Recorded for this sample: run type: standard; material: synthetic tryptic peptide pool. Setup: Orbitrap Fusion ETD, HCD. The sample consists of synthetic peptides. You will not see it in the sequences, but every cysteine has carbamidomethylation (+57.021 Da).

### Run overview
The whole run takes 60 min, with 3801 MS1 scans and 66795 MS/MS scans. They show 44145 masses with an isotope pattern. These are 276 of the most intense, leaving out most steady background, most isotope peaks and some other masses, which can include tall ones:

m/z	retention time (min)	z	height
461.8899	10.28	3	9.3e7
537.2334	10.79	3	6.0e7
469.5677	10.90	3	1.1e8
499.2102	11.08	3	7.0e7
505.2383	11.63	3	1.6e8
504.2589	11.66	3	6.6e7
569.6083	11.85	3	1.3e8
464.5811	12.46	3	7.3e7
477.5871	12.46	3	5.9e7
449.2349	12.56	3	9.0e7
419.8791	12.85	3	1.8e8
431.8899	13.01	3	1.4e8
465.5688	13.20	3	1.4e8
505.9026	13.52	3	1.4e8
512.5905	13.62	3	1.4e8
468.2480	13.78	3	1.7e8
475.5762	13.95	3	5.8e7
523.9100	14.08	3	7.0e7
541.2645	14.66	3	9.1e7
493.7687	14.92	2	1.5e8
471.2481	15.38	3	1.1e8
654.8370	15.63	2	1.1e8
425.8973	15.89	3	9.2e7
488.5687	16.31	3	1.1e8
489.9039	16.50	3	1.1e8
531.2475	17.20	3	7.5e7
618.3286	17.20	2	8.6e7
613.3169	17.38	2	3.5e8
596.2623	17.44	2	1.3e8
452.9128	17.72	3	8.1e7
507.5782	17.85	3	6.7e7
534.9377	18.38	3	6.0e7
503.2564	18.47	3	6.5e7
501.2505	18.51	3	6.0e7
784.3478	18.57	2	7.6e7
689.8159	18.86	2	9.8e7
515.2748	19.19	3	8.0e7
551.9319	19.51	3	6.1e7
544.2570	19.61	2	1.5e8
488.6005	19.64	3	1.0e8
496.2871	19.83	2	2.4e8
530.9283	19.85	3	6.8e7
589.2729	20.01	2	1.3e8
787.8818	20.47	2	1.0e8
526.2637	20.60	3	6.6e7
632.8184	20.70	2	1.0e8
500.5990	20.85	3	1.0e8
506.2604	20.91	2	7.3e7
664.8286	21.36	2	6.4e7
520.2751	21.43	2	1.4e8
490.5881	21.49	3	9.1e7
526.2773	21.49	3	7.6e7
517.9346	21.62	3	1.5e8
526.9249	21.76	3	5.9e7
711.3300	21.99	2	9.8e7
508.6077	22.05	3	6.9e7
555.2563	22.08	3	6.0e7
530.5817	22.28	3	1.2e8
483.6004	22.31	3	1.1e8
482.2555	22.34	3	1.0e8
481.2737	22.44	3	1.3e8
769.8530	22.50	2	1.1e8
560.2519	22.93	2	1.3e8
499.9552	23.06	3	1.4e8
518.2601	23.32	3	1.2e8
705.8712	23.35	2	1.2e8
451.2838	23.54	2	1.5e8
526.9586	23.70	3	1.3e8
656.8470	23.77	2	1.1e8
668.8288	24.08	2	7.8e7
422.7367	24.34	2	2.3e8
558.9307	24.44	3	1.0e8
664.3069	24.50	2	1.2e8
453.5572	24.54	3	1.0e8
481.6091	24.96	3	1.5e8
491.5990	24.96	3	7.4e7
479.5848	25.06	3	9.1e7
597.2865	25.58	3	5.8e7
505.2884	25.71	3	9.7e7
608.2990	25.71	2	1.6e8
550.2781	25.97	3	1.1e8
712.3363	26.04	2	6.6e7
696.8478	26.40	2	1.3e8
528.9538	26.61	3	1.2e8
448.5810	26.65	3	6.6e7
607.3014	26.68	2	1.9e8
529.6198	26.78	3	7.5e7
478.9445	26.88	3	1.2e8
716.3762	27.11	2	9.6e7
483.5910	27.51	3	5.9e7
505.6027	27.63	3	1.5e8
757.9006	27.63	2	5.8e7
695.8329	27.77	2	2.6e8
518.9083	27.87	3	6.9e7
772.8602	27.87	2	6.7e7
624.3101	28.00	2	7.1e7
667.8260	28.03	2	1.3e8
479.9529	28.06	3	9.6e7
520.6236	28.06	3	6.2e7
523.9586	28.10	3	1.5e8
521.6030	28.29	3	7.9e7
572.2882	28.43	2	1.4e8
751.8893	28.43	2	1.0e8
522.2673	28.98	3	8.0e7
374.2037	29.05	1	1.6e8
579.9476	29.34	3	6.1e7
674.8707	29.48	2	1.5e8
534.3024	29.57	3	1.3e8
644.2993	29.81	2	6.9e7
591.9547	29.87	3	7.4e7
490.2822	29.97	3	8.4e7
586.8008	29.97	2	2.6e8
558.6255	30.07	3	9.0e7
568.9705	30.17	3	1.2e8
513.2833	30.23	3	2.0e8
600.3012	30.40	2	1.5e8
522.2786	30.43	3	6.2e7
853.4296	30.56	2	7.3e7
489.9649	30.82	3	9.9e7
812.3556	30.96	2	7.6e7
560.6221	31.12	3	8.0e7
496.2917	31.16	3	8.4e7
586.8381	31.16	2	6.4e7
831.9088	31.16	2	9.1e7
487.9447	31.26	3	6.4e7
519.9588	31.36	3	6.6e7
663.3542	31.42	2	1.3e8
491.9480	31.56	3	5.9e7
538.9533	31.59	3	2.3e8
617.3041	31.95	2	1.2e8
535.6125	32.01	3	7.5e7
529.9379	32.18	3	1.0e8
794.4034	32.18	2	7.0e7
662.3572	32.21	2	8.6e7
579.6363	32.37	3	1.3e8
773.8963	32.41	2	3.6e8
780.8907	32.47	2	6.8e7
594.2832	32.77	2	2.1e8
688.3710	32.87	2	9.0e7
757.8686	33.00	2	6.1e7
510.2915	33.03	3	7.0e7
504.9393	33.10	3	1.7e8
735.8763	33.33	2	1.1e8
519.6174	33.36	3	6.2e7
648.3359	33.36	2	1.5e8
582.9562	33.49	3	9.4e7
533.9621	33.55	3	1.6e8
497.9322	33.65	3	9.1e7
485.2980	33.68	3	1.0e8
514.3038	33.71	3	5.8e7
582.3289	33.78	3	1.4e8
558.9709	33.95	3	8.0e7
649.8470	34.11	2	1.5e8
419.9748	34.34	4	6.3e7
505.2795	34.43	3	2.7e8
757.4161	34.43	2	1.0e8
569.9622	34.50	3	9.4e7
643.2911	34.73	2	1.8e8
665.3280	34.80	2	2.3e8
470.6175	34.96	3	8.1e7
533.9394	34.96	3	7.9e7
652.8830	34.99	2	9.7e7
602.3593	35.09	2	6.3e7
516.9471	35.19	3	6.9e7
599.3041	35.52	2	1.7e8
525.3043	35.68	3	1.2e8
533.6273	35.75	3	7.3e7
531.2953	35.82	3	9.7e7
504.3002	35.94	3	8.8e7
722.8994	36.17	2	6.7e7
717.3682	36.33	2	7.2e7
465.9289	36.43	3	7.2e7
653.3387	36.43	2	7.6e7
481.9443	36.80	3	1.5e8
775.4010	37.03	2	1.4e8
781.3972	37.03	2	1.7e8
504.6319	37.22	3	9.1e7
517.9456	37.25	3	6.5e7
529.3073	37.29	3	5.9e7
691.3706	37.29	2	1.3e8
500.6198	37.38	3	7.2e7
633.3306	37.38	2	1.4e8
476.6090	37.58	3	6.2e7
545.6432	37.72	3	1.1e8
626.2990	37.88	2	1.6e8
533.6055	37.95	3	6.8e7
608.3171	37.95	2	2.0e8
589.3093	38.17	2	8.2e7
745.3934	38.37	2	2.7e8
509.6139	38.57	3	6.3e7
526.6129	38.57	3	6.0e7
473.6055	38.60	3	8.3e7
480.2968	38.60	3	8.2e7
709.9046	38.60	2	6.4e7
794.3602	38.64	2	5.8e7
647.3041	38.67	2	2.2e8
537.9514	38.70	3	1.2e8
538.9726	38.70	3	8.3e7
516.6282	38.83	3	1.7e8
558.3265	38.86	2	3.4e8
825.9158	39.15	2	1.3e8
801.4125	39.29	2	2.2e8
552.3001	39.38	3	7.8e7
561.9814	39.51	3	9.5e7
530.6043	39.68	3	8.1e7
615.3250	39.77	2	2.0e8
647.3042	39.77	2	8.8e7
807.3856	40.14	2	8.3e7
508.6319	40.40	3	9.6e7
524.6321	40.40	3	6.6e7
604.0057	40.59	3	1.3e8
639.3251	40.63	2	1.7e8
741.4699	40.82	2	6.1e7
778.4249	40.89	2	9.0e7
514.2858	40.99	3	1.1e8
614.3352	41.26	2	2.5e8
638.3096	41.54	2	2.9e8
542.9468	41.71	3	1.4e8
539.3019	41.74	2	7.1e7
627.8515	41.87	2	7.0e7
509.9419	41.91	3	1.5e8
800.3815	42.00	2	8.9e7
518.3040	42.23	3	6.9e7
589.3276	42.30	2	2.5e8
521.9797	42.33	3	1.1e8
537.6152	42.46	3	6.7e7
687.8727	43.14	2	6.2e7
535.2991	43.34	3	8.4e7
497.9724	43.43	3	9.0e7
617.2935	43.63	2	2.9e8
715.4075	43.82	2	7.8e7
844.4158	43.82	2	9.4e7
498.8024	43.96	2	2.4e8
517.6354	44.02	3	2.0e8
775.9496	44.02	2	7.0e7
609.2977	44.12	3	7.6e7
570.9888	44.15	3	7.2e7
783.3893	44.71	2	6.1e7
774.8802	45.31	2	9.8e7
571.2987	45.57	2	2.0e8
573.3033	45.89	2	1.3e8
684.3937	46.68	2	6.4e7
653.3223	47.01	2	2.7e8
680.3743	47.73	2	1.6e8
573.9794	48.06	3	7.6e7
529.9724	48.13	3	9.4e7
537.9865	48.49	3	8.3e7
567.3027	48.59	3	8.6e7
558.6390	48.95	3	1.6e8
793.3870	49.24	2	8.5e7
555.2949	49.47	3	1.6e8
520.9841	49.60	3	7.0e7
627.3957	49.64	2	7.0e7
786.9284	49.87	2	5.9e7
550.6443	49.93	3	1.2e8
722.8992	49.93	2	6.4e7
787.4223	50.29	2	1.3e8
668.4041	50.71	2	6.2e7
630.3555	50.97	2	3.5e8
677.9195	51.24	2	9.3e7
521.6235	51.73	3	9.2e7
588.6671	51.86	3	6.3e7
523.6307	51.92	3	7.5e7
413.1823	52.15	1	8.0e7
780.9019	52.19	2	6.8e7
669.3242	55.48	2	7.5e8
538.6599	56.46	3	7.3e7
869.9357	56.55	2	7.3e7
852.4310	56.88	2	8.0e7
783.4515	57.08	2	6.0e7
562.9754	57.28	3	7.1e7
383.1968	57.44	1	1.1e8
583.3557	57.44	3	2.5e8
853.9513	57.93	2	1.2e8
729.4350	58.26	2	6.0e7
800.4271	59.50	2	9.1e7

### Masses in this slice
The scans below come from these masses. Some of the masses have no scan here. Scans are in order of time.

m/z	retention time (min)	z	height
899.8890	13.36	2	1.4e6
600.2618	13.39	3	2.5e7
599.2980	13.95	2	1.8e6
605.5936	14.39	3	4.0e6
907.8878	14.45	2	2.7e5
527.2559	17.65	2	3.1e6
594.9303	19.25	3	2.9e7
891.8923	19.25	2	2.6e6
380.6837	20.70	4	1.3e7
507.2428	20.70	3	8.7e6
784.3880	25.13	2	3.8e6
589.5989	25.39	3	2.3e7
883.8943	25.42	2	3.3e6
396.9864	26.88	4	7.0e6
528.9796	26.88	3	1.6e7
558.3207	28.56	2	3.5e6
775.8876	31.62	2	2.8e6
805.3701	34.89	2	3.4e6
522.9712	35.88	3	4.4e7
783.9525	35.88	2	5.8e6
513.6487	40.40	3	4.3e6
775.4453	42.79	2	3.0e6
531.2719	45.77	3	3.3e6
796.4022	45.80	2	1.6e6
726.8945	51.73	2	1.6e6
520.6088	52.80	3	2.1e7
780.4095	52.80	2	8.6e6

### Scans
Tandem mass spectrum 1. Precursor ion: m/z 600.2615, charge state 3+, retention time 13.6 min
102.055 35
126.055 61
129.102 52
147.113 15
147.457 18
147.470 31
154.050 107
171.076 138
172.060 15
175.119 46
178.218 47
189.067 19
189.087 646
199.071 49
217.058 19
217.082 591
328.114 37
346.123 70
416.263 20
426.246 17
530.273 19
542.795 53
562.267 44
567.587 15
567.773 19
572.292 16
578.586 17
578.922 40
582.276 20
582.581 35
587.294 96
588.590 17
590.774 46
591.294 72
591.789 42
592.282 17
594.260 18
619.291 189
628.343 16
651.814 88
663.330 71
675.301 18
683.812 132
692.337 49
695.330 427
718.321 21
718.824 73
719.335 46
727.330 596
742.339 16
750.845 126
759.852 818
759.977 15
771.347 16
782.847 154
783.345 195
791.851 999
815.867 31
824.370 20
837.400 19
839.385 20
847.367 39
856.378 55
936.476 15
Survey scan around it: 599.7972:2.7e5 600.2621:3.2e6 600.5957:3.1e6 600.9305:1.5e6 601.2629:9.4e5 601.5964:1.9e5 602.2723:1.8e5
Ion assignments: y_1 at 175.119, y_3 at 416.263, y_5 at 692.337, y_6 at 839.385, y_8++ at 562.267, y_9++ at 619.291, y_10++ at 683.812, y_11++ at 727.330, y_12++ at 791.851, y_13++ at 856.378, b_2 at 217.082, b_3 at 346.123, y_5-CH4SO at 628.343, y_5-NH3 at 675.301, y_8-CH4SO++ at 530.273, y_9-CH4SO++ at 587.294, y_10-CH4SO++ at 651.814, y_11-CH4SO++ at 695.330, y_11-H2O++ at 718.321, y_11-NH3++ at 718.824, y_12-CH4SO++ at 759.852, y_12-H2O++ at 782.847, y_12-NH3++ at 783.345, y_13-CH4SO++ at 824.370, y_13-H2O++ at 847.367, b_2-H2O at 199.071, b_3-H2O at 328.114, a_2 at 189.087, parent-CH4SO+++ at 578.922, parent-H2O+++ at 594.260, E immonium at 102.055, y_11-NH3++ 13C at 719.335
Top candidate: SEESENRQM[Oxidation]M[Oxidation]EQLR
How sure: 99%
Other contenders: nothing close

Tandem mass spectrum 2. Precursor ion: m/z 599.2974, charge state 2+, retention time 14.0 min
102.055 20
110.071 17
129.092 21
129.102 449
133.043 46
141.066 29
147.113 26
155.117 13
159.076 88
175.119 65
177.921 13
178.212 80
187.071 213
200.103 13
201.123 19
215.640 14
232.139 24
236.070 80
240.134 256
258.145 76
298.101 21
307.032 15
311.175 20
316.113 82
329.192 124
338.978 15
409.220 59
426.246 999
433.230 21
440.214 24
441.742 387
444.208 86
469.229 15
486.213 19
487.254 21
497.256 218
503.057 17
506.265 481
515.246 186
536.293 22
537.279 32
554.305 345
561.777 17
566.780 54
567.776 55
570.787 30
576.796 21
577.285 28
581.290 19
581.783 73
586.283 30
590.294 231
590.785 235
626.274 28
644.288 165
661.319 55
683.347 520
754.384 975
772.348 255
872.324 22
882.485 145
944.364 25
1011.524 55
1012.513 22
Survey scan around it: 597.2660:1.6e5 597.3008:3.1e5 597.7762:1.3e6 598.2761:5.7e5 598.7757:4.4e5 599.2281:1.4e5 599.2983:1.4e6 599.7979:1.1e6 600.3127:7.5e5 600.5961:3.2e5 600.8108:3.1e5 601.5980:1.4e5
Ion assignments: y_1 at 175.119, y_2 at 232.139, y_3 at 329.192, y_4 at 426.246, y_5 at 554.305, y_6 at 683.347, y_7 at 754.384, y_8 at 882.485, y_8++ at 441.742, y_9 at 1011.524, y_9++ at 506.265, y_10++ at 570.787, b_2 at 187.071, b_3 at 316.113, b_4 at 444.208, b_5 at 515.246, b_6 at 644.288, b_7 at 772.348, y_4-NH3 at 409.220, y_5-NH3 at 537.279, y_8-NH3++ at 433.230, y_9-H2O++ at 497.256, y_10-H2O++ at 561.777, b_3-H2O at 298.101, b_6-H2O at 626.274, a_2 at 159.076, a_5 at 487.254, parent-H2O++ at 590.294, parent-NH3++ at 590.785, EK-H2O internal at 240.134, EK internal at 258.145, E immonium at 102.055, y_9 13C at 1012.513
Top candidate: GEEKAEQPPGR
How sure: 99%
Other contenders: nothing close

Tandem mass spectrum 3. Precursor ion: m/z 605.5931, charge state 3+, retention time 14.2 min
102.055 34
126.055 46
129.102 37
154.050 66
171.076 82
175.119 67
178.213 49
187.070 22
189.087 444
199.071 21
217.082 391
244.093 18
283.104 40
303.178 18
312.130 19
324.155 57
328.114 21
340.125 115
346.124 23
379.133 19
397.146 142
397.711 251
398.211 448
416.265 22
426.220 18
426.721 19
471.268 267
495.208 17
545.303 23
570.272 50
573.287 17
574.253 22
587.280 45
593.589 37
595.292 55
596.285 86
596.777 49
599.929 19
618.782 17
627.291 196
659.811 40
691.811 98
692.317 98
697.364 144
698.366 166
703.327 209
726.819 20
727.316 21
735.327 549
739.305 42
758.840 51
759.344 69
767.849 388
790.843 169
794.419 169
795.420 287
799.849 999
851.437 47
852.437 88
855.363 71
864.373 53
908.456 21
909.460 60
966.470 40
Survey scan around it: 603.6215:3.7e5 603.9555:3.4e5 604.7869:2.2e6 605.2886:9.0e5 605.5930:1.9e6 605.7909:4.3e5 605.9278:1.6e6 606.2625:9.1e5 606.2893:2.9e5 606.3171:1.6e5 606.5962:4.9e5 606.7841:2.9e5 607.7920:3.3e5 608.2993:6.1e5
Against scan 1, this peptide measures about 15.99 Da heavier. Recurring here: that scan's b_2, b_3, y_1 and y_3. Shifted by that mass, divided by the ion's charge: that scan's y_6 to 855.363, y_8++ to 570.272, y_9++ to 627.291, y_10++ to 691.811, y_11++ to 735.327.
Ion assignments: y_1 at 175.119, y_3 at 416.265, y_4 at 545.303, y_6 at 855.363, y_8++ at 570.272, y_9++ at 627.291, y_10++ at 691.811, y_11++ at 735.327, y_12++ at 799.849, y_13++ at 864.373, b_2 at 217.082, b_3 at 346.124, y_9-CH4SO++ at 595.292, y_9-NH3++ at 618.782, y_10-CH4SO++ at 659.811, y_11-CH4SO++ at 703.327, y_11-NH3++ at 726.819, y_12-CH4SO++ at 767.849, y_12-H2O++ at 790.843, b_2-H2O at 199.071, b_3-H2O at 328.114, a_2 at 189.087, EN internal at 244.093, E immonium at 102.055, y_10++ 13C at 692.317, y_11-NH3++ 13C at 727.316
Top candidate: SEESENRQM[Dioxidation]M[Oxidation]EQLR
How sure: 90%
Other contenders: nothing close

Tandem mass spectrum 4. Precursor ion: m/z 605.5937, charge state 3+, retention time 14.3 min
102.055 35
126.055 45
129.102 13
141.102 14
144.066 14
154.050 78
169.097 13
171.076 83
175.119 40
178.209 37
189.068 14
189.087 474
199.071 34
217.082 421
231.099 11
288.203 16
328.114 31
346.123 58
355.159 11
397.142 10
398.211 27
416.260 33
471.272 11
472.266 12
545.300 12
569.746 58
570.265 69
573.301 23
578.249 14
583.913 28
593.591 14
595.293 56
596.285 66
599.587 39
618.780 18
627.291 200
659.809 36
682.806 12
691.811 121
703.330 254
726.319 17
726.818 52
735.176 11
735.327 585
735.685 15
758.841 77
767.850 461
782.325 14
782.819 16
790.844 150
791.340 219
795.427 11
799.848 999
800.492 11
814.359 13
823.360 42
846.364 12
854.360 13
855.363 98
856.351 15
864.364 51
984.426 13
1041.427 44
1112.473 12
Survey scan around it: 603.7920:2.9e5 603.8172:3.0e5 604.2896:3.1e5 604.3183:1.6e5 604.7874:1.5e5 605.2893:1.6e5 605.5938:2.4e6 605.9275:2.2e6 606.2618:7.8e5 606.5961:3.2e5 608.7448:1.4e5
The same precursor as scan 3 and at about the same time. A modification may sit on another residue here, which would move the fragments between the two sites. Shared peaks include that scan's y_4, y_6, y_8++, y_9++, y_10++, y_11++, y_12++ and y_13++.
Ion assignments: y_1 at 175.119, y_2 at 288.203, y_3 at 416.260, y_4 at 545.300, y_6 at 855.363, y_8++ at 570.265, y_9++ at 627.291, y_10++ at 691.811, y_11++ at 735.327, y_12++ at 799.848, y_13++ at 864.364, b_2 at 217.082, b_3 at 346.123, y_9-CH4SO++ at 595.293, y_9-NH3++ at 618.780, y_10-CH4SO++ at 659.809, y_10-H2O++ at 682.806, y_11-CH4SO++ at 703.330, y_11-H2O++ at 726.319, y_11-NH3++ at 726.818, y_12-CH4SO++ at 767.850, y_12-H2O++ at 790.844, y_12-NH3++ at 791.340, b_2-H2O at 199.071, b_3-H2O at 328.114, a_2 at 189.087, parent-H2O+++ at 599.587, E immonium at 102.055
Top candidate: SEESENRQM[Oxidation]M[Dioxidation]EQLR
How sure: 90%
Other contenders: nothing close

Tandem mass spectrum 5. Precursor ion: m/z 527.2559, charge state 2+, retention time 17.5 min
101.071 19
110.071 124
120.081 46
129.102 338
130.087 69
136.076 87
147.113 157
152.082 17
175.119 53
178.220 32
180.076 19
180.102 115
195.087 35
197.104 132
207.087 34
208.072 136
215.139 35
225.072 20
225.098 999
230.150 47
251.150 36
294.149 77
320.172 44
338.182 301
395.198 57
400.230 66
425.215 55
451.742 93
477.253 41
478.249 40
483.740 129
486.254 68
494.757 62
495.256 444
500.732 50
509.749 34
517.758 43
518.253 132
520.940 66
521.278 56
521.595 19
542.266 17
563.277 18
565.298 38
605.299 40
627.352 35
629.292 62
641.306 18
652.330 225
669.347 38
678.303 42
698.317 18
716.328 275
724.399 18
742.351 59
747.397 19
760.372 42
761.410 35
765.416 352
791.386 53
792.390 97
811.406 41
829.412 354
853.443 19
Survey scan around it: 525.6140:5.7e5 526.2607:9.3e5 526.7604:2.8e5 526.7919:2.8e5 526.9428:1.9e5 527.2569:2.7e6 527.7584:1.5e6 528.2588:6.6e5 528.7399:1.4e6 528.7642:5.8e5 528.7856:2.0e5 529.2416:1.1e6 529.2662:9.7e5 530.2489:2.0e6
Ion assignments: y_1 at 147.113, y_2 at 294.149, y_3 at 395.198, y_4 at 542.266, y_5 at 629.292, y_6 at 716.328, y_7 at 829.412, y_8++ at 483.740, b_2 at 225.098, b_3 at 338.182, b_4 at 425.215, y_1-H2O at 129.102, y_1-NH3 at 130.087, y_2-CH4SO at 230.150, y_5-CH4SO at 565.298, y_6-CH4SO at 652.330, y_6-H2O at 698.317, y_7-CH4SO at 765.416, y_7-H2O at 811.406, y_8-CH4SO++ at 451.742, b_2-H2O at 207.087, b_3-H2O at 320.172, b_6-H2O at 641.306, b_7-H2O at 742.351, a_2 at 197.104, parent-CH4SO++ at 495.256, parent-H2O++ at 518.253, HL internal at 251.150, H immonium at 110.071, F immonium at 120.081
Top candidate: SHLSSFTM[Oxidation]K
How sure: 99%
Other contenders: nothing close

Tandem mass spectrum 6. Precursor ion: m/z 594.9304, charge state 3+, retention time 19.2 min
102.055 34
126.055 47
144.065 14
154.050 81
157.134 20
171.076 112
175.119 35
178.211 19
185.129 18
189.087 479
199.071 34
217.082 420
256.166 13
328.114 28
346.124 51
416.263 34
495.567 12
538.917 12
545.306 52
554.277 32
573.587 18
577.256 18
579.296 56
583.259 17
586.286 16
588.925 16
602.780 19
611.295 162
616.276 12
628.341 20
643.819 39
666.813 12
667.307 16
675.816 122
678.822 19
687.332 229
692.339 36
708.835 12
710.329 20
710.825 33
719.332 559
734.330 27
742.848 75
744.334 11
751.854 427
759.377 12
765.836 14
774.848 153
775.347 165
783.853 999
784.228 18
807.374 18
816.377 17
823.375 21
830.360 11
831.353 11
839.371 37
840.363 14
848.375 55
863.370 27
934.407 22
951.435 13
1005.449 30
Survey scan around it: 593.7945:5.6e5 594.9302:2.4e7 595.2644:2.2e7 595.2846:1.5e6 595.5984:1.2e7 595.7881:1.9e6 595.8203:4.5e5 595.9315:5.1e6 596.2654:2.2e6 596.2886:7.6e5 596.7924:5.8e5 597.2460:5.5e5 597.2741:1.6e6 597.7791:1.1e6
Relative to scan 1, this peptide measures about 15.99 Da lighter. The peaks in common include that scan's b_2, b_3, y_1, y_3 and y_5. Moved by the same mass, divided by the ion's charge: that scan's y_6 to 823.375, y_8++ to 554.277, y_9++ to 611.295, y_10++ to 675.816, y_11++ to 719.332.
Ion assignments: y_1 at 175.119, y_3 at 416.263, y_4 at 545.306, y_5 at 692.339, y_6 at 823.375, y_7 at 951.435, y_8++ at 554.277, y_9++ at 611.295, y_10++ at 675.816, y_11++ at 719.332, y_12++ at 783.853, y_13++ at 848.375, b_2 at 217.082, b_3 at 346.124, y_5-CH4SO at 628.341, y_6-CH4SO at 759.377, y_7-NH3 at 934.407, y_9-CH4SO++ at 579.296, y_9-NH3++ at 602.780, y_10-CH4SO++ at 643.819, y_10-H2O++ at 666.813, y_10-NH3++ at 667.307, y_11-CH4SO++ at 687.332, y_11-H2O++ at 710.329, y_11-NH3++ at 710.825, y_12-CH4SO++ at 751.854, y_12-H2O++ at 774.848, y_12-NH3++ at 775.347, y_13-CH4SO++ at 816.377, y_13-H2O++ at 839.371, b_2-H2O at 199.071, b_3-H2O at 328.114, a_2 at 189.087, parent-H2O+++ at 588.925, E immonium at 102.055
Top candidate: SEESENRQMM[Oxidation]EQLR
How sure: 95%
Other contenders: nothing close

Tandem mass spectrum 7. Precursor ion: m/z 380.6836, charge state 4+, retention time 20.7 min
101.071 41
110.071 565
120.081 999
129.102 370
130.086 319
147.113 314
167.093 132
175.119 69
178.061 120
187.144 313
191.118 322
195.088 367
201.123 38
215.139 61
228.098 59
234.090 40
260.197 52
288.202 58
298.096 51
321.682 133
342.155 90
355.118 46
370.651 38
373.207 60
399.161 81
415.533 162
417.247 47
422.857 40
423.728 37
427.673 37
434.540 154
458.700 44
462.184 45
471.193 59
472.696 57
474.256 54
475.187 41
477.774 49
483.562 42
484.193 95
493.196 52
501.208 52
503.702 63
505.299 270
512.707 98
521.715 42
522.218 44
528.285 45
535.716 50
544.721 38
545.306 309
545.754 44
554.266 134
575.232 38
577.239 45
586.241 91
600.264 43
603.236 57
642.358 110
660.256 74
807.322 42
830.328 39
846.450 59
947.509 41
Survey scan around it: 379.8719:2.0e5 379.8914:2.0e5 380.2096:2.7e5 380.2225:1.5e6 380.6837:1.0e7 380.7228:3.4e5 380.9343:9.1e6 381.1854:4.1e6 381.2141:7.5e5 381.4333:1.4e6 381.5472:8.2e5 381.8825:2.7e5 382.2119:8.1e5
Ion assignments: y_1 at 147.113, y_2 at 260.197, y_5 at 505.299, y_6 at 642.358, y_6++ at 321.682, y_8 at 846.450, y_8++ at 423.728, y_9 at 947.509, y_9++ at 474.256, y_10++ at 554.266, y_11+++ at 415.533, y_12+++ at 434.540, y_13+++ at 483.562, y_1-H2O at 129.102, y_1-NH3 at 130.086, y_10-NH3++ at 545.754, a_2 at 191.118, GH-CO internal at 167.093, TL-CO internal at 187.144, GH internal at 195.088, TL internal at 215.139, HC internal at 298.096, FGH internal at 342.155, GHC internal at 355.118, H immonium at 110.071, F immonium at 120.081
Top candidate: AFGHCTGFHGSTLK
How sure: 99%
Other contenders: nothing close

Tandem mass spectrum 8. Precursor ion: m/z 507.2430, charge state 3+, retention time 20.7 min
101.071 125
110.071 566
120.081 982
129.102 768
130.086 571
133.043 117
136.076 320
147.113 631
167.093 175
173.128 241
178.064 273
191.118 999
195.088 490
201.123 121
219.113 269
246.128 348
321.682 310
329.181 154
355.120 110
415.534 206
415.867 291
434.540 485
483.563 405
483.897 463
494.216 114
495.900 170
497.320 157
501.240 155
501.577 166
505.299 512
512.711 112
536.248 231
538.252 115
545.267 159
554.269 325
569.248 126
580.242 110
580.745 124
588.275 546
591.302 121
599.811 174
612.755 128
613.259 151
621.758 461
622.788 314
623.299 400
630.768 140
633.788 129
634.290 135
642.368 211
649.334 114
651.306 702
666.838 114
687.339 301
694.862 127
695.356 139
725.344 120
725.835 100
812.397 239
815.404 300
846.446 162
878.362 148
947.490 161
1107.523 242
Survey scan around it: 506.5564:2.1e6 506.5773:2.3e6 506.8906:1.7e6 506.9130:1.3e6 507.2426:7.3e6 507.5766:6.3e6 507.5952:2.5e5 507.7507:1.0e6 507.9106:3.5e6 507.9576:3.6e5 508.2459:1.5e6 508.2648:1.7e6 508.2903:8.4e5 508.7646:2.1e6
The same neutral mass as scan 7, at another charge and at about the same time. Shared peaks include scan 7's y_5, y_6++, y_8, y_9, y_10++, y_11+++, y_12+++ and y_13+++.
Ion assignments: y_1 at 147.113, y_5 at 505.299, y_6++ at 321.682, y_8 at 846.446, y_9 at 947.490, y_10 at 1107.523, y_10++ at 554.269, y_11++ at 622.788, y_11+++ at 415.534, y_12++ at 651.306, y_12+++ at 434.540, y_13+++ at 483.563, b_2 at 219.113, b_8 at 878.362, b_11++ at 580.242, b_12++ at 630.768, y_1-H2O at 129.102, y_1-NH3 at 130.086, y_10-H2O++ at 545.267, b_12-H2O++ at 621.758, a_2 at 191.118, parent-H2O+++ at 501.240, GH-CO internal at 167.093, GH internal at 195.088, GHC internal at 355.120, H immonium at 110.071, F immonium at 120.081, C(cam) immonium at 133.043, y_11+++ 13C at 415.867, y_13+++ 13C at 483.897, parent-H2O+++ 13C at 501.577, b_11++ 13C at 580.745, y_11++ 13C at 623.299
Top candidate: AFGHCTGFHGSTLK
How sure: 99%
Other contenders: nothing close

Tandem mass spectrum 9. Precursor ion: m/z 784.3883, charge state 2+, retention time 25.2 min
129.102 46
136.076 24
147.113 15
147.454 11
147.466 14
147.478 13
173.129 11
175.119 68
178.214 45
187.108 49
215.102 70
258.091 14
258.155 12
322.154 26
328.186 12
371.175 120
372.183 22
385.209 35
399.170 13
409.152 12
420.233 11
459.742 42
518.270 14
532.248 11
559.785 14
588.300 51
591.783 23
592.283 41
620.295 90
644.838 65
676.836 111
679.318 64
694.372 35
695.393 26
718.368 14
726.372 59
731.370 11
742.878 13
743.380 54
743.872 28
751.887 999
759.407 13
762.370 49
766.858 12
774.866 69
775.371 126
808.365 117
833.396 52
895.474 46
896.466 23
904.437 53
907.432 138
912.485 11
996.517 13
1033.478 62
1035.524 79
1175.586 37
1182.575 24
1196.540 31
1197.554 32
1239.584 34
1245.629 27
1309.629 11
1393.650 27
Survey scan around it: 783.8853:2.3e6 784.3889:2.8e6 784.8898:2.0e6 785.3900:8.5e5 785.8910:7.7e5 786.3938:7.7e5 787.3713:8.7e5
Ion assignments: y_1 at 175.119, y_5 at 592.283, y_6 at 679.318, y_7 at 808.365, y_8 at 907.432, y_9 at 1035.524, y_9++ at 518.270, y_10 at 1182.575, y_10++ at 591.783, y_11 at 1239.584, y_11++ at 620.295, y_12++ at 676.836, y_13++ at 726.372, b_2 at 215.102, b_3 at 328.186, b_4 at 385.209, b_5 at 532.248, b_7 at 759.407, y_10-CH4SO++ at 559.785, y_11-CH4SO at 1175.586, y_11-CH4SO++ at 588.300, y_12-CH4SO++ at 644.838, y_13-CH4SO++ at 694.372, a_2 at 187.108, parent-CH4SO++ at 751.887, parent-NH3++ at 775.371
Top candidate: DVLGM[Oxidation]KVESCSVAR picked at isotope +1
How sure: 99%
Other contenders: nothing close

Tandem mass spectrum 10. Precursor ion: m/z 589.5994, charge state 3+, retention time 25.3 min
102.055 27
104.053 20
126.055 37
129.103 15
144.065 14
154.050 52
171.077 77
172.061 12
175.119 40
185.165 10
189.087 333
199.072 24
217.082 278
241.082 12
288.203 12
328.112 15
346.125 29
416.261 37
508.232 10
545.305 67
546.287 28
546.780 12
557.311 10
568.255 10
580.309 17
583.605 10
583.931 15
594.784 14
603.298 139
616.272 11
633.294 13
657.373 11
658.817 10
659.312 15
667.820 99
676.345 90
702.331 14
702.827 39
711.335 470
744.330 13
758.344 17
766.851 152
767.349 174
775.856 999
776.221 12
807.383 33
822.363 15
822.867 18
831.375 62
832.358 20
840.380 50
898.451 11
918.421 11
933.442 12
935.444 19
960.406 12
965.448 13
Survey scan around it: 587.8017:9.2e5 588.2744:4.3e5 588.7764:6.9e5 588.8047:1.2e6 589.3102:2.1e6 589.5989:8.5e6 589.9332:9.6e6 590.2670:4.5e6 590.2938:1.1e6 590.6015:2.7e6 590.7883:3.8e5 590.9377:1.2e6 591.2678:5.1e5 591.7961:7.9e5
Relative to scan 6, this peptide measures about 15.99 Da lighter. Shared peaks include that scan's b_2, b_3, y_1, y_3 and y_4. Moved by the same mass, divided by the ion's charge: scan 6's y_5 to 676.345, y_6 to 807.383, y_7 to 935.444, y_9++ to 603.298, y_10++ to 667.820.
Ion assignments: y_1 at 175.119, y_2 at 288.203, y_3 at 416.261, y_4 at 545.305, y_5 at 676.345, y_6 at 807.383, y_7 at 935.444, y_9++ at 603.298, y_10++ at 667.820, y_11++ at 711.335, y_12++ at 775.856, y_13++ at 840.380, b_2 at 217.082, b_3 at 346.125, b_8 at 960.406, y_5-NH3 at 659.312, y_7-NH3 at 918.421, y_9-NH3++ at 594.784, y_10-H2O++ at 658.817, y_11-H2O++ at 702.331, y_11-NH3++ at 702.827, y_12-H2O++ at 766.851, y_12-NH3++ at 767.349, y_13-H2O++ at 831.375, b_2-H2O at 199.072, b_3-H2O at 328.112, a_2 at 189.087, E immonium at 102.055, M immonium at 104.053
Top candidate: SEESENRQMMEQLR
How sure: 99%
Other contenders: nothing close

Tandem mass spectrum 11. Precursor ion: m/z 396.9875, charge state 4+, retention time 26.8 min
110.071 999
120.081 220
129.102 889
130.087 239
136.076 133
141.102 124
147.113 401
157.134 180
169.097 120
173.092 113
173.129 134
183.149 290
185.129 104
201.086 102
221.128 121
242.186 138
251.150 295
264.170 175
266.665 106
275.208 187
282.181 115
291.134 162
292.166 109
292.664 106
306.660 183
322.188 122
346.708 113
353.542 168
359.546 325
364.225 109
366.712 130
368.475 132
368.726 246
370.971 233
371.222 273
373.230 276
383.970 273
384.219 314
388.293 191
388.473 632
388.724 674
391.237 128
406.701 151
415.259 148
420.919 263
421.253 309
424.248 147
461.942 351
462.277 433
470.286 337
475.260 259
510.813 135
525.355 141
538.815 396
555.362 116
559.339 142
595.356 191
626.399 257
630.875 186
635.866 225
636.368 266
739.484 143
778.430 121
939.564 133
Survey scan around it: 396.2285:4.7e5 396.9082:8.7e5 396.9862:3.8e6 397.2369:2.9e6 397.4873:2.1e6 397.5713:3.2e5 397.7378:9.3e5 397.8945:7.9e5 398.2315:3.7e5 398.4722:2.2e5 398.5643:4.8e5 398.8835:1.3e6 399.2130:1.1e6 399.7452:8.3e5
Ion assignments: y_1 at 147.113, y_2 at 275.208, y_3 at 388.293, y_4 at 525.355, y_5 at 626.399, y_6 at 739.484, y_8 at 939.564, y_8++ at 470.286, y_9++ at 538.815, y_9+++ at 359.546, y_10++ at 595.356, y_11++ at 630.875, y_11+++ at 420.919, y_13++++ at 368.475, y_1-H2O at 129.102, y_1-NH3 at 130.087, PIA internal at 282.181, ALH internal at 322.188, H immonium at 110.071, y_11+++ 13C at 421.253
Top candidate: NPIALHAELTHLKK
How sure: 99%
Other contenders: nothing close

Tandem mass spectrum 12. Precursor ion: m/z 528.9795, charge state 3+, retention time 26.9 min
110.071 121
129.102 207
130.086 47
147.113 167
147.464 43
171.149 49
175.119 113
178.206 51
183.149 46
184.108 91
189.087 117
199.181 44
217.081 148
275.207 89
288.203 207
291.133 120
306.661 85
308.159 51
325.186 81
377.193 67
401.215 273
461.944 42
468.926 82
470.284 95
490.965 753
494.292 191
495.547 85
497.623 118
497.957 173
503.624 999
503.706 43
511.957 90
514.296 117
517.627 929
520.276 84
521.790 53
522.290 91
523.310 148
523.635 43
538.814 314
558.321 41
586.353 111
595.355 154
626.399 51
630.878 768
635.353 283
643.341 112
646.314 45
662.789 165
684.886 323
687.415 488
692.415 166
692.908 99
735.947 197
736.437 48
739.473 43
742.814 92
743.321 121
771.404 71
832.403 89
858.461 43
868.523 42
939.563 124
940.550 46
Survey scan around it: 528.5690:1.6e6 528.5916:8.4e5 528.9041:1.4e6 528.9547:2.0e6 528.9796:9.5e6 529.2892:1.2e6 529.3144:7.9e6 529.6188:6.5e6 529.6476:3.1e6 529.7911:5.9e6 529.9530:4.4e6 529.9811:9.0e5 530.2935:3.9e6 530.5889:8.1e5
The same neutral mass as scan 11, in a different charge state and at about the same time. Shared peaks include that scan's y_1, y_2, y_5, y_8, y_8++, y_9++, y_10++ and y_11++.
Ion assignments: y_1 at 147.113, y_2 at 275.207, y_5 at 626.399, y_7 at 868.523, y_8 at 939.563, y_8++ at 470.284, y_9++ at 538.814, y_10++ at 595.355, y_11++ at 630.878, y_12++ at 687.415, y_13++ at 735.947, y_13+++ at 490.965, b_3 at 325.186, y_1-H2O at 129.102, y_1-NH3 at 130.086, y_10-H2O++ at 586.353, b_3-NH3 at 308.159, b_10-H2O++ at 521.790, a_2 at 184.108, H immonium at 110.071, y_13++ 13C at 736.437
Top candidate: NPIALHAELTHLKK
How sure: 99%
Other contenders: nothing close
Another precursor seems to contribute: GSSKLITEQELPER (3+), giving y_1 at 175.119, y_3 at 401.215, y_4 at 514.296, y_5 at 643.341, y_6 at 771.404

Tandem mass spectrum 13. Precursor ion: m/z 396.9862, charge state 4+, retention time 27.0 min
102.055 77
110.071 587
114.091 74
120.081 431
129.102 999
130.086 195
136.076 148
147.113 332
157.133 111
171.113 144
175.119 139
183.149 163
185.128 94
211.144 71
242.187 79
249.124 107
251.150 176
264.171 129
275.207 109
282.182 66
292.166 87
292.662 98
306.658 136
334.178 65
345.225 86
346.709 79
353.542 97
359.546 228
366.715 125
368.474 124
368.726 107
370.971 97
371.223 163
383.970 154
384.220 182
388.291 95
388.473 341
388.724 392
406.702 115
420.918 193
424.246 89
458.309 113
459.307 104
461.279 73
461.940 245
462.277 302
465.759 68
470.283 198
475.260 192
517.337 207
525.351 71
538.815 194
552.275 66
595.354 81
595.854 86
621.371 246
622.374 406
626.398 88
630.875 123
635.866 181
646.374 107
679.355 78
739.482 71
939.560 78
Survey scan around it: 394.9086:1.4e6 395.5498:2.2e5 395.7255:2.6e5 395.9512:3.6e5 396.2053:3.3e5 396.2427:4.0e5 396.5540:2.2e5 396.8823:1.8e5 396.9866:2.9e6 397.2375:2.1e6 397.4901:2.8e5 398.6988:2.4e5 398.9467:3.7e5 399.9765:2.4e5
The same neutral mass as scan 12, at another charge and at about the same time. Recurring here: that scan's y_1, y_2, y_5, y_8, y_8++, y_9++, y_10++ and y_11++.
Ion assignments: y_1 at 147.113, y_2 at 275.207, y_3 at 388.291, y_4 at 525.351, y_5 at 626.398, y_6 at 739.482, y_8 at 939.560, y_8++ at 470.283, y_9++ at 538.815, y_9+++ at 359.546, y_10++ at 595.354, y_11++ at 630.875, y_11+++ at 420.918, y_13++++ at 368.474, y_1-H2O at 129.102, y_1-NH3 at 130.086, y_8-H2O++ at 461.279, PIA internal at 282.182, E immonium at 102.055, H immonium at 110.071, y_13++++ 13C at 368.726, y_10++ 13C at 595.854
Top candidate: NPIALHAELTHLKK
How sure: 99%
Other contenders: nothing close

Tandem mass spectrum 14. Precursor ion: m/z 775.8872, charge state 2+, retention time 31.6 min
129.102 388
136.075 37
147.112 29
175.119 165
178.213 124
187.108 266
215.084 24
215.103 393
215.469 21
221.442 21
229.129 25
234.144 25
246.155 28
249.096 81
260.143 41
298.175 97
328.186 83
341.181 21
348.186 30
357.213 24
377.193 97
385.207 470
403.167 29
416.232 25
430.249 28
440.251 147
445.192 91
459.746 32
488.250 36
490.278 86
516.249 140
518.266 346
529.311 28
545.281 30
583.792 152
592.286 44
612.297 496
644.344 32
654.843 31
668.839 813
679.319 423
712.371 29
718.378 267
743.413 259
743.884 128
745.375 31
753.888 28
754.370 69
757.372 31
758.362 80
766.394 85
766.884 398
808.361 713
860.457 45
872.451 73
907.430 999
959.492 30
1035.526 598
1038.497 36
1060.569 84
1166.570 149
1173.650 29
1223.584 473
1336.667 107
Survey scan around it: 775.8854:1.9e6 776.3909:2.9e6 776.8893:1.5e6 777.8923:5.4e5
Ion assignments: y_1 at 175.119, y_2 at 246.155, y_5 at 592.286, y_6 at 679.319, y_7 at 808.361, y_8 at 907.430, y_9 at 1035.526, y_9++ at 518.266, y_10 at 1166.570, y_10++ at 583.792, y_11 at 1223.584, y_11++ at 612.297, y_12 at 1336.667, y_12++ at 668.839, y_13++ at 718.378, b_2 at 215.103, b_3 at 328.186, b_4 at 385.207, b_5 at 516.249, b_6 at 644.344, b_7 at 743.413, b_8 at 872.451, b_9 at 959.492, y_2-NH3 at 229.129, a_2 at 187.108, a_4 at 357.213, a_5 at 488.250, parent-H2O++ at 766.884, MK internal at 260.143, GMKV internal at 416.232, LGMK internal at 430.249
Top candidate: DVLGMKVESCSVAR
How sure: 99%
Other contenders: nothing close

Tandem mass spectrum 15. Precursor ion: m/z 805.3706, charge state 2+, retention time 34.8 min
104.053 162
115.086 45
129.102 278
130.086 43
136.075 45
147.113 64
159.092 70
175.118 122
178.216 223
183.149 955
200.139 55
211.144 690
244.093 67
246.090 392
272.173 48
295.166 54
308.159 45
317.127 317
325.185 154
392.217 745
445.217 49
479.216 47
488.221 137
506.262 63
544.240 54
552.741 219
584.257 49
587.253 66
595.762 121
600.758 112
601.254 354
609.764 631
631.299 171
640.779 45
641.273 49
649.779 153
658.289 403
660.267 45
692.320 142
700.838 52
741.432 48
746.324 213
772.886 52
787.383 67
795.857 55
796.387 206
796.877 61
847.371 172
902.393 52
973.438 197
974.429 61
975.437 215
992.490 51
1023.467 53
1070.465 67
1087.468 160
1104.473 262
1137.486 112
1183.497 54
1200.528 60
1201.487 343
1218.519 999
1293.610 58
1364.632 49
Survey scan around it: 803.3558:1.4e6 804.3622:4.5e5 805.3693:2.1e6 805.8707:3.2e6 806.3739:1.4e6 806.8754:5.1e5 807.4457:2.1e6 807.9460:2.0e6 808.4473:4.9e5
Ion assignments: y_2 at 295.166, y_3 at 392.217, y_4 at 506.262, y_10 at 1293.610, y_11 at 1364.632, b_2 at 246.090, b_3 at 317.127, b_4 at 445.217, b_5 at 631.299, b_6 at 746.324, b_7 at 847.371, b_8 at 975.437, b_8++ at 488.221, b_9 at 1104.473, b_9++ at 552.741, b_10 at 1218.519, b_10++ at 609.764, b_11++ at 658.289, b_8-H2O++ at 479.216, b_10-NH3 at 1201.487, b_10-H2O++ at 600.758, b_10-NH3++ at 601.254, b_11-NH3++ at 649.779, PI-CO internal at 183.149, AK internal at 200.139, PI internal at 211.144, EN internal at 244.093, NPI internal at 325.185, M immonium at 104.053, Y immonium at 136.075, W immonium at 159.092
Top candidate: MNAKWDTQENPIY
How sure: 99%
Other contenders: nothing close

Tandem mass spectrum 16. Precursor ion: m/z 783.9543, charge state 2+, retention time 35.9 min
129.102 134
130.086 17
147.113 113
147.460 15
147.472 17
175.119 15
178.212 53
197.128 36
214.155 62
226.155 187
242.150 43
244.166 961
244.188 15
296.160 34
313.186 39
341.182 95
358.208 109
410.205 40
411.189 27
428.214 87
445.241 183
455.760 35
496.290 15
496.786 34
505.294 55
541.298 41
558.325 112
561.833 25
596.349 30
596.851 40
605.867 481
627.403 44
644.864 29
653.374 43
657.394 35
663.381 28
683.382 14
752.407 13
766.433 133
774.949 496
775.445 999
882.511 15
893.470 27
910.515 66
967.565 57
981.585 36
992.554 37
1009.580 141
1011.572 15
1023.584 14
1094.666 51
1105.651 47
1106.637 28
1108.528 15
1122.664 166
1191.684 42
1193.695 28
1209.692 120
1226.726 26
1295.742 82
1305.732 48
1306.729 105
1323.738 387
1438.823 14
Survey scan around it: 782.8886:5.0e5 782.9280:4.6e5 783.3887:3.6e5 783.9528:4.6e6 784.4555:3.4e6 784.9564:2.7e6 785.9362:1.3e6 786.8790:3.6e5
Ion assignments: y_1 at 147.113, y_2 at 244.166, y_3 at 358.208, y_4 at 445.241, y_5 at 558.325, y_6 at 657.394, y_11++ at 605.867, y_12++ at 663.381, b_2 at 242.150, b_6 at 683.382, b_8 at 910.515, b_8++ at 455.760, b_9 at 1009.580, b_9++ at 505.294, b_10 at 1122.664, b_10++ at 561.833, b_11 at 1209.692, b_12 at 1323.738, y_1-H2O at 129.102, y_1-NH3 at 130.086, y_2-H2O at 226.155, y_3-NH3 at 341.182, y_4-NH3 at 428.214, y_5-NH3 at 541.298, y_11-NH3 at 1193.695, b_9-NH3 at 992.554, b_9-H2O++ at 496.290, b_11-H2O at 1191.684, b_11-H2O++ at 596.349, b_12-H2O at 1305.732, b_12-H2O++ at 653.374, a_2 at 214.155, a_8 at 882.511, a_9 at 981.585, a_10 at 1094.666, a_12 at 1295.742, parent-H2O++ at 774.949, parent-NH3++ at 775.445, b_11-H2O++ 13C at 596.851
Top candidate: QLDGIRNIVLSNPK
How sure: 99%
Other contenders: nothing close

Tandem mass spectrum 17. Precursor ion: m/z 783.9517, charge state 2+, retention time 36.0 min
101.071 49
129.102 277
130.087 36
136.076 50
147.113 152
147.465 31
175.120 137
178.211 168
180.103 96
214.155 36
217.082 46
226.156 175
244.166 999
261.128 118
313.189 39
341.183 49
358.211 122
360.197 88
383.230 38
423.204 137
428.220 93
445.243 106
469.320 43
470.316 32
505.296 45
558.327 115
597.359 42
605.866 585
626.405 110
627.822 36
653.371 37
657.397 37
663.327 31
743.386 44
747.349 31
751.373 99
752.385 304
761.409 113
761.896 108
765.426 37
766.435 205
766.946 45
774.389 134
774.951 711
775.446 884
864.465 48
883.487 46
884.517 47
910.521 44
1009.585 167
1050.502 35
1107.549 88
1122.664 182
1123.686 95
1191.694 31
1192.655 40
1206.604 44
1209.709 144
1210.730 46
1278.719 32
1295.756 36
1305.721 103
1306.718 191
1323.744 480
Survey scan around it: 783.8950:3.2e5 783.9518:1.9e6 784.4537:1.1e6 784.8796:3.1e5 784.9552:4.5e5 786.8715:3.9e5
Same precursor as scan 16 and at about the same time. Recurring here: that scan's b_12, y_1, y_2, y_3, y_4, y_5, y_6 and y_11++.
Ion assignments: y_1 at 147.113, y_2 at 244.166, y_3 at 358.211, y_4 at 445.243, y_5 at 558.327, y_6 at 657.397, y_8 at 884.517, y_11 at 1210.730, y_11++ at 605.866, b_8 at 910.521, b_9 at 1009.585, b_9++ at 505.296, b_10 at 1122.664, b_11 at 1209.709, b_12 at 1323.744, y_1-H2O at 129.102, y_1-NH3 at 130.087, y_2-H2O at 226.156, y_3-NH3 at 341.183, y_4-NH3 at 428.220, y_11-NH3++ at 597.359, b_11-H2O at 1191.694, b_11-NH3 at 1192.655, b_12-H2O at 1305.721, b_12-NH3 at 1306.718, b_12-H2O++ at 653.371, a_1 at 101.071, a_2 at 214.155, a_12 at 1295.756, parent-H2O++ at 774.951, parent-NH3++ at 775.446, b_10 13C at 1123.686
Top candidate: QLDGIRNIVLSNPK
How sure: 99%
Other contenders: nothing close
Another precursor seems to contribute: LM[Oxidation]VVGDAPESIQYK (2+), giving b_2 at 261.128, b_3 at 360.197, y_9 at 1050.502, y_10 at 1107.549, y_11 at 1206.604

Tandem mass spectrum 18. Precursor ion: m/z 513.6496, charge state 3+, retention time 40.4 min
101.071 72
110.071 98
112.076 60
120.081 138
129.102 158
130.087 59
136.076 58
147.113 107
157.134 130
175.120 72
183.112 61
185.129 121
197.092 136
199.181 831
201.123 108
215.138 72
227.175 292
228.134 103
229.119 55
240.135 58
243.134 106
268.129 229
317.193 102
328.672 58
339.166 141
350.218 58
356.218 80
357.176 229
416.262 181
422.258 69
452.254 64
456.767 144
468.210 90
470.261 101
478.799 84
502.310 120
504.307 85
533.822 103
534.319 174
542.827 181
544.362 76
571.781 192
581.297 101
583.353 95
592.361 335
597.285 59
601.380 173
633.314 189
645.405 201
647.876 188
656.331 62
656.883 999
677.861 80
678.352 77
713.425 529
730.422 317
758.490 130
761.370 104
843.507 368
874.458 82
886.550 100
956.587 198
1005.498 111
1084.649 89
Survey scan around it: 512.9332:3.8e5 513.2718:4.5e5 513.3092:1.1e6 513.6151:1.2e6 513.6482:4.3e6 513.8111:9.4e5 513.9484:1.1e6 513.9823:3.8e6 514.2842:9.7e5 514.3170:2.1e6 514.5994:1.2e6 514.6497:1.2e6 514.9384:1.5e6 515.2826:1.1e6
Ion assignments: y_1 at 147.113, y_4 at 502.310, y_5 at 601.380, y_6 at 730.422, y_7 at 843.507, y_7++ at 422.258, y_8 at 956.587, y_8++ at 478.799, y_9 at 1084.649, y_9++ at 542.827, y_10++ at 592.361, y_11++ at 656.883, y_12++ at 713.425, b_2 at 227.175, b_3 at 356.218, y_1-H2O at 129.102, y_1-NH3 at 130.087, y_2-NH3 at 201.123, y_9-H2O++ at 533.822, y_9-NH3++ at 534.319, y_11-H2O++ at 647.876, a_2 at 199.181, LE-CO internal at 215.138, VQ internal at 228.134, EV internal at 229.119, LE internal at 243.134, EVQ-H2O internal at 339.166, EVQ internal at 357.176, LEVQ internal at 470.261, Q immonium at 101.071
Top candidate: LLEVQILEVQRAK
How sure: 99%
Other contenders: nothing close

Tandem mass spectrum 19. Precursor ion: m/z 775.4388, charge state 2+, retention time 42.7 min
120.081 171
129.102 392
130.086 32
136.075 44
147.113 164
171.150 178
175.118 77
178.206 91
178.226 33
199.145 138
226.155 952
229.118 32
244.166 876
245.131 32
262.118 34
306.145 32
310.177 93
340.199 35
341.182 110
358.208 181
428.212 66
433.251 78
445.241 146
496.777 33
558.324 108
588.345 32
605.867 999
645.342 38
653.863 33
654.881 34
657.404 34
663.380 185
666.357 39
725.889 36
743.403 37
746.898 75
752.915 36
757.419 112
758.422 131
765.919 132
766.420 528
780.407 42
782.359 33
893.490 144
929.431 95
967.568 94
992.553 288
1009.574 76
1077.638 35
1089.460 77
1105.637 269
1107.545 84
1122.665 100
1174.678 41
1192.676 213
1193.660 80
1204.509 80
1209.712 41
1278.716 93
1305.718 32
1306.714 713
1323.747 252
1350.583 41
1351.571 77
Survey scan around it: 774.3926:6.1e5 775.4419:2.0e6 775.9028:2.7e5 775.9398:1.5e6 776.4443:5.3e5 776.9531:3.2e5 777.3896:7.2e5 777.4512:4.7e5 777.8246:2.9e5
Compared with scan 17, the neutral mass is about 17.03 Da lighter. Shared peaks include that scan's y_1, y_2, y_3, y_4, y_5 and y_11++. Shifted by that mass, divided by the ion's charge: scan 17's b_8 to 893.490, b_9 to 992.553, b_9++ to 496.777, b_10 to 1105.637, b_11 to 1192.676.
Ion assignments: y_1 at 147.113, y_2 at 244.166, y_3 at 358.208, y_4 at 445.241, y_5 at 558.324, y_11++ at 605.867, y_12++ at 663.380, b_6 at 666.357, b_7 at 780.407, b_8 at 893.490, b_9 at 992.553, b_9++ at 496.777, b_10 at 1105.637, b_11 at 1192.676, b_12 at 1306.714, b_12++ at 653.863, y_1-H2O at 129.102, y_1-NH3 at 130.086, y_2-H2O at 226.155, y_3-H2O at 340.199, y_3-NH3 at 341.182, y_4-NH3 at 428.212, b_12-NH3++ at 645.342, a_10 at 1077.638, a_12 at 1278.716, LD internal at 229.118, b_11 13C at 1193.660
Top candidate: [Gln->pyro-Glu]-QLDGIRNIVLSNPK
How sure: 99%
Other contenders: nothing close

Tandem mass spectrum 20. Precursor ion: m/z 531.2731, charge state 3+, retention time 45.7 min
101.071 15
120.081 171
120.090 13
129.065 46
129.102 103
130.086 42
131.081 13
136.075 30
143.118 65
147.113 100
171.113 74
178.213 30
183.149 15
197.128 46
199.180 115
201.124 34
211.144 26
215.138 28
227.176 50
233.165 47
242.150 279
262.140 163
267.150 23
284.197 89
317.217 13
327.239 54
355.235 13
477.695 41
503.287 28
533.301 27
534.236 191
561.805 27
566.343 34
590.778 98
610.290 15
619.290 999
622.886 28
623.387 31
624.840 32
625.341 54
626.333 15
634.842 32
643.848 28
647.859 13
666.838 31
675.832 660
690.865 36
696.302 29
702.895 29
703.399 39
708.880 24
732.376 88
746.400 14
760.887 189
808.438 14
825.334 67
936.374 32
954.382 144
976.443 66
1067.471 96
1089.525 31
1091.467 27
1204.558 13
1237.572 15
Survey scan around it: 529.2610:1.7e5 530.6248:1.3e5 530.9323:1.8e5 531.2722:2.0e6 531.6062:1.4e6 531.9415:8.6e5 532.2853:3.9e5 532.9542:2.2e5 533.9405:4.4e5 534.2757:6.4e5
Ion assignments: y_1 at 147.113, y_2 at 262.140, y_5 at 696.302, y_6 at 825.334, y_7 at 954.382, y_7++ at 477.695, y_8 at 1067.471, y_8++ at 534.236, y_9++ at 590.778, y_10 at 1237.572, y_10++ at 619.290, y_11++ at 675.832, y_12++ at 732.376, y_13++ at 760.887, b_2 at 129.065, b_3 at 242.150, b_4 at 355.235, y_1-H2O at 129.102, y_1-NH3 at 130.086, y_7-H2O at 936.374, y_10-H2O++ at 610.290, a_2 at 101.071, a_4 at 327.239, GL-CO internal at 143.118, GL internal at 171.113, LL-CO internal at 199.180, LL internal at 227.176, GLL internal at 284.197
Top candidate: AGLLGLLEEM[Dioxidation]RDDK
How sure: 90%
Other contenders: nothing close

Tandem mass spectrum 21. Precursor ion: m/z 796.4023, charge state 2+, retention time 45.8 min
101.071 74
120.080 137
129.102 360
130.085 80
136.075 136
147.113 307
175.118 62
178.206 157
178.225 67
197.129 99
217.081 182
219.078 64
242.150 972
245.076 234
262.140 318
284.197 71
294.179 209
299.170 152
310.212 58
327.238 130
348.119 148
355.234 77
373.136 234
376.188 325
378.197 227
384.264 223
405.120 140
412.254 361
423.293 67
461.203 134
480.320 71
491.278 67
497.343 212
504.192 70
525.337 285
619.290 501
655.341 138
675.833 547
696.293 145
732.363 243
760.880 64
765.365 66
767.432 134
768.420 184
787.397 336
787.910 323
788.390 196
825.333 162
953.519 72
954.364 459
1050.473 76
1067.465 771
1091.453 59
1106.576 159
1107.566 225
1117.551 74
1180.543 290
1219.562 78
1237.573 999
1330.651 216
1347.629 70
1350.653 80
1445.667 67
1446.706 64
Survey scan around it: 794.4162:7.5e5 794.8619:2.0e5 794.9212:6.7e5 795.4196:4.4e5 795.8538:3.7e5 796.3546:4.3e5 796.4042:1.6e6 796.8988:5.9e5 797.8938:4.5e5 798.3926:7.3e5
Same neutral mass as scan 20, at another charge and at about the same time. The peaks in common include that scan's y_6, y_7, y_8, y_10, y_10++, y_11++, y_12++ and y_13++.
Ion assignments: y_1 at 147.113, y_2 at 262.140, y_5 at 696.293, y_6 at 825.333, y_7 at 954.364, y_8 at 1067.465, y_9 at 1180.543, y_10 at 1237.573, y_10++ at 619.290, y_11 at 1350.653, y_11++ at 675.833, y_12++ at 732.363, y_13++ at 760.880, b_3 at 242.150, b_4 at 355.234, b_5 at 412.254, b_6 at 525.337, b_12 at 1330.651, b_13 at 1445.667, y_1-H2O at 129.102, y_1-NH3 at 130.085, y_10-H2O at 1219.562, y_12-NH3 at 1446.706, a_2 at 101.071, a_4 at 327.238, a_5 at 384.264, a_6 at 497.343, parent-H2O++ at 787.397, GLL internal at 284.197, parent-H2O++ 13C at 787.910
Top candidate: AGLLGLLEEM[Dioxidation]RDDK
How sure: 85%
Other contenders: nothing close

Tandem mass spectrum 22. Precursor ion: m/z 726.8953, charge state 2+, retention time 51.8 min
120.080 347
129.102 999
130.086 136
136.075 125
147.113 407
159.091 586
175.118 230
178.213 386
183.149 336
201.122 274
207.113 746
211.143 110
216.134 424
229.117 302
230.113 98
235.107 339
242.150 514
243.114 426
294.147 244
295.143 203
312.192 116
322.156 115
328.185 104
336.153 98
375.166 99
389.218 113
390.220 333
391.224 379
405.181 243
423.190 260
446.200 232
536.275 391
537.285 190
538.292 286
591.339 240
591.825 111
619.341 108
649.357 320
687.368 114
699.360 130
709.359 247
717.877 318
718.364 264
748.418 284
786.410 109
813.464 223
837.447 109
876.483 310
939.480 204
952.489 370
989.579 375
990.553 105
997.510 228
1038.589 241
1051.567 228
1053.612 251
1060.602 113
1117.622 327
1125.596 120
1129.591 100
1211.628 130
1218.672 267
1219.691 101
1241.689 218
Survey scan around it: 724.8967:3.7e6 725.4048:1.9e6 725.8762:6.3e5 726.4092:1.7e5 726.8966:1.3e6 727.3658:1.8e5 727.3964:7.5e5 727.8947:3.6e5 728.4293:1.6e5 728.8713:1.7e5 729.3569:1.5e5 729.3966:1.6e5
Ion assignments: y_1 at 147.113, y_2 at 294.147, y_3 at 423.190, y_4 at 536.275, y_5 at 649.357, y_6 at 748.418, y_7 at 876.483, y_9 at 1060.602, y_10 at 1117.622, y_11 at 1218.672, b_2 at 235.107, b_3 at 336.153, y_1-H2O at 129.102, y_1-NH3 at 130.086, y_3-H2O at 405.181, y_10-CH4SO at 1053.612, b_4-H2O at 375.166, b_5-H2O at 446.200, b_8-H2O at 786.410, a_2 at 207.113, parent-H2O++ at 717.877, TGA internal at 230.113, GAL internal at 242.150, F immonium at 120.080, y_4 13C at 537.285, y_11 13C at 1219.691
Top candidate: SFTGALQVLIEM[Oxidation]K
How sure: 99%
Other contenders: nothing close

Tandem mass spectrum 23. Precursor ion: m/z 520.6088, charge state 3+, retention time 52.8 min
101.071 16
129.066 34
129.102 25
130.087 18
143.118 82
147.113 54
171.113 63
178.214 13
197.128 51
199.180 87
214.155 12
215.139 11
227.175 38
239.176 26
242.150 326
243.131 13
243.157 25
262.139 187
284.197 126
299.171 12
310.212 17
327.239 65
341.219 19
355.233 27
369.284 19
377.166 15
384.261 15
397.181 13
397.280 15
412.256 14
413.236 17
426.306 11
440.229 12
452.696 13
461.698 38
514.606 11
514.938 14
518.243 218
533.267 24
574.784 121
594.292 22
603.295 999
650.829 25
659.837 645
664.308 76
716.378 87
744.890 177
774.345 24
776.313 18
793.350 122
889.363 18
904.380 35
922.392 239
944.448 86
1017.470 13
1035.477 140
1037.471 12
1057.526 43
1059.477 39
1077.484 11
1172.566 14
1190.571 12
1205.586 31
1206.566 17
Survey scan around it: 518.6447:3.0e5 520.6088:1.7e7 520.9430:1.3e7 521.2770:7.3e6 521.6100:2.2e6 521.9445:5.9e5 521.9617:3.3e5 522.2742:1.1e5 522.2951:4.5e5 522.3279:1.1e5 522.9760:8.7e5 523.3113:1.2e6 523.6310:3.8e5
Against scan 21, the neutral mass is about 31.99 Da lighter. The peaks in common include scan 21's b_3, b_4, b_5, y_1 and y_2. Moved by the same mass: scan 21's y_5 to 664.308, y_6 to 793.350, y_7 to 922.392, y_8 to 1035.477, y_10 to 1205.586.
Ion assignments: y_1 at 147.113, y_2 at 262.139, y_3 at 377.166, y_4 at 533.267, y_5 at 664.308, y_6 at 793.350, y_6++ at 397.181, y_7 at 922.392, y_7++ at 461.698, y_8 at 1035.477, y_8++ at 518.243, y_9++ at 574.784, y_10 at 1205.586, y_10++ at 603.295, y_11++ at 659.837, y_11+++ at 440.229, y_12++ at 716.378, y_13++ at 744.890, b_2 at 129.066, b_3 at 242.150, b_4 at 355.233, b_5 at 412.256, y_1-H2O at 129.102, y_1-NH3 at 130.087, y_7-H2O at 904.380, y_7-H2O++ at 452.696, y_8-H2O at 1017.470, y_10-H2O++ at 594.292, y_11-H2O++ at 650.829, a_2 at 101.071, a_3 at 214.155, a_4 at 327.239, a_5 at 384.261, parent-H2O+++ at 514.606, GL-CO internal at 143.118, GL internal at 171.113, LL-CO internal at 199.180, LE-CO internal at 215.139, LL internal at 227.175, LE internal at 243.131, GLL internal at 284.197, GLLG internal at 341.219, LLGL internal at 397.280, GLLE internal at 413.236, b_3 13C at 243.157, parent-H2O+++ 13C at 514.938
Top candidate: AGLLGLLEEMRDDK
How sure: 99%
Other contenders: nothing close

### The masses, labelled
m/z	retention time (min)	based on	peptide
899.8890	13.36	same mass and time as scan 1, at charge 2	SEESENRQM[Oxidation]M[Oxidation]EQLR
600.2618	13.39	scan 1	SEESENRQM[Oxidation]M[Oxidation]EQLR
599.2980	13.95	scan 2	GEEKAEQPPGR
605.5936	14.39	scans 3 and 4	SEESENRQM[Dioxidation]M[Oxidation]EQLR
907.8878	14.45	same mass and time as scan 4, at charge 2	SEESENRQM[Oxidation]M[Dioxidation]EQLR
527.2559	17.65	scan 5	SHLSSFTM[Oxidation]K
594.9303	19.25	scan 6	SEESENRQMM[Oxidation]EQLR
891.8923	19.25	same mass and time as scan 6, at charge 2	SEESENRQMM[Oxidation]EQLR
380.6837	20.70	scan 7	AFGHCTGFHGSTLK
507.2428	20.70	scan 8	AFGHCTGFHGSTLK
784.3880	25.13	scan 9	DVLGM[Oxidation]KVESCSVAR picked at isotope +1
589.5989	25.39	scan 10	SEESENRQMMEQLR
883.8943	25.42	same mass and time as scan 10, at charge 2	SEESENRQMMEQLR
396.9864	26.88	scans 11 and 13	NPIALHAELTHLKK
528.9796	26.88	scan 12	NPIALHAELTHLKK
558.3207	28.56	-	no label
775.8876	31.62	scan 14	DVLGMKVESCSVAR
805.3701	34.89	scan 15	MNAKWDTQENPIY
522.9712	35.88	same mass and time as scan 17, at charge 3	QLDGIRNIVLSNPK
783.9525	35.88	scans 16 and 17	QLDGIRNIVLSNPK
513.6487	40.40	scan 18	LLEVQILEVQRAK
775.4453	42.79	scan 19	[Gln->pyro-Glu]-QLDGIRNIVLSNPK
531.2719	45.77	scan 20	AGLLGLLEEM[Dioxidation]RDDK
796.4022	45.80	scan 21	AGLLGLLEEM[Dioxidation]RDDK
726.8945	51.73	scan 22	SFTGALQVLIEM[Oxidation]K
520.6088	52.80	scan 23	AGLLGLLEEMRDDK
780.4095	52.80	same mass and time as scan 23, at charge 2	AGLLGLLEEMRDDK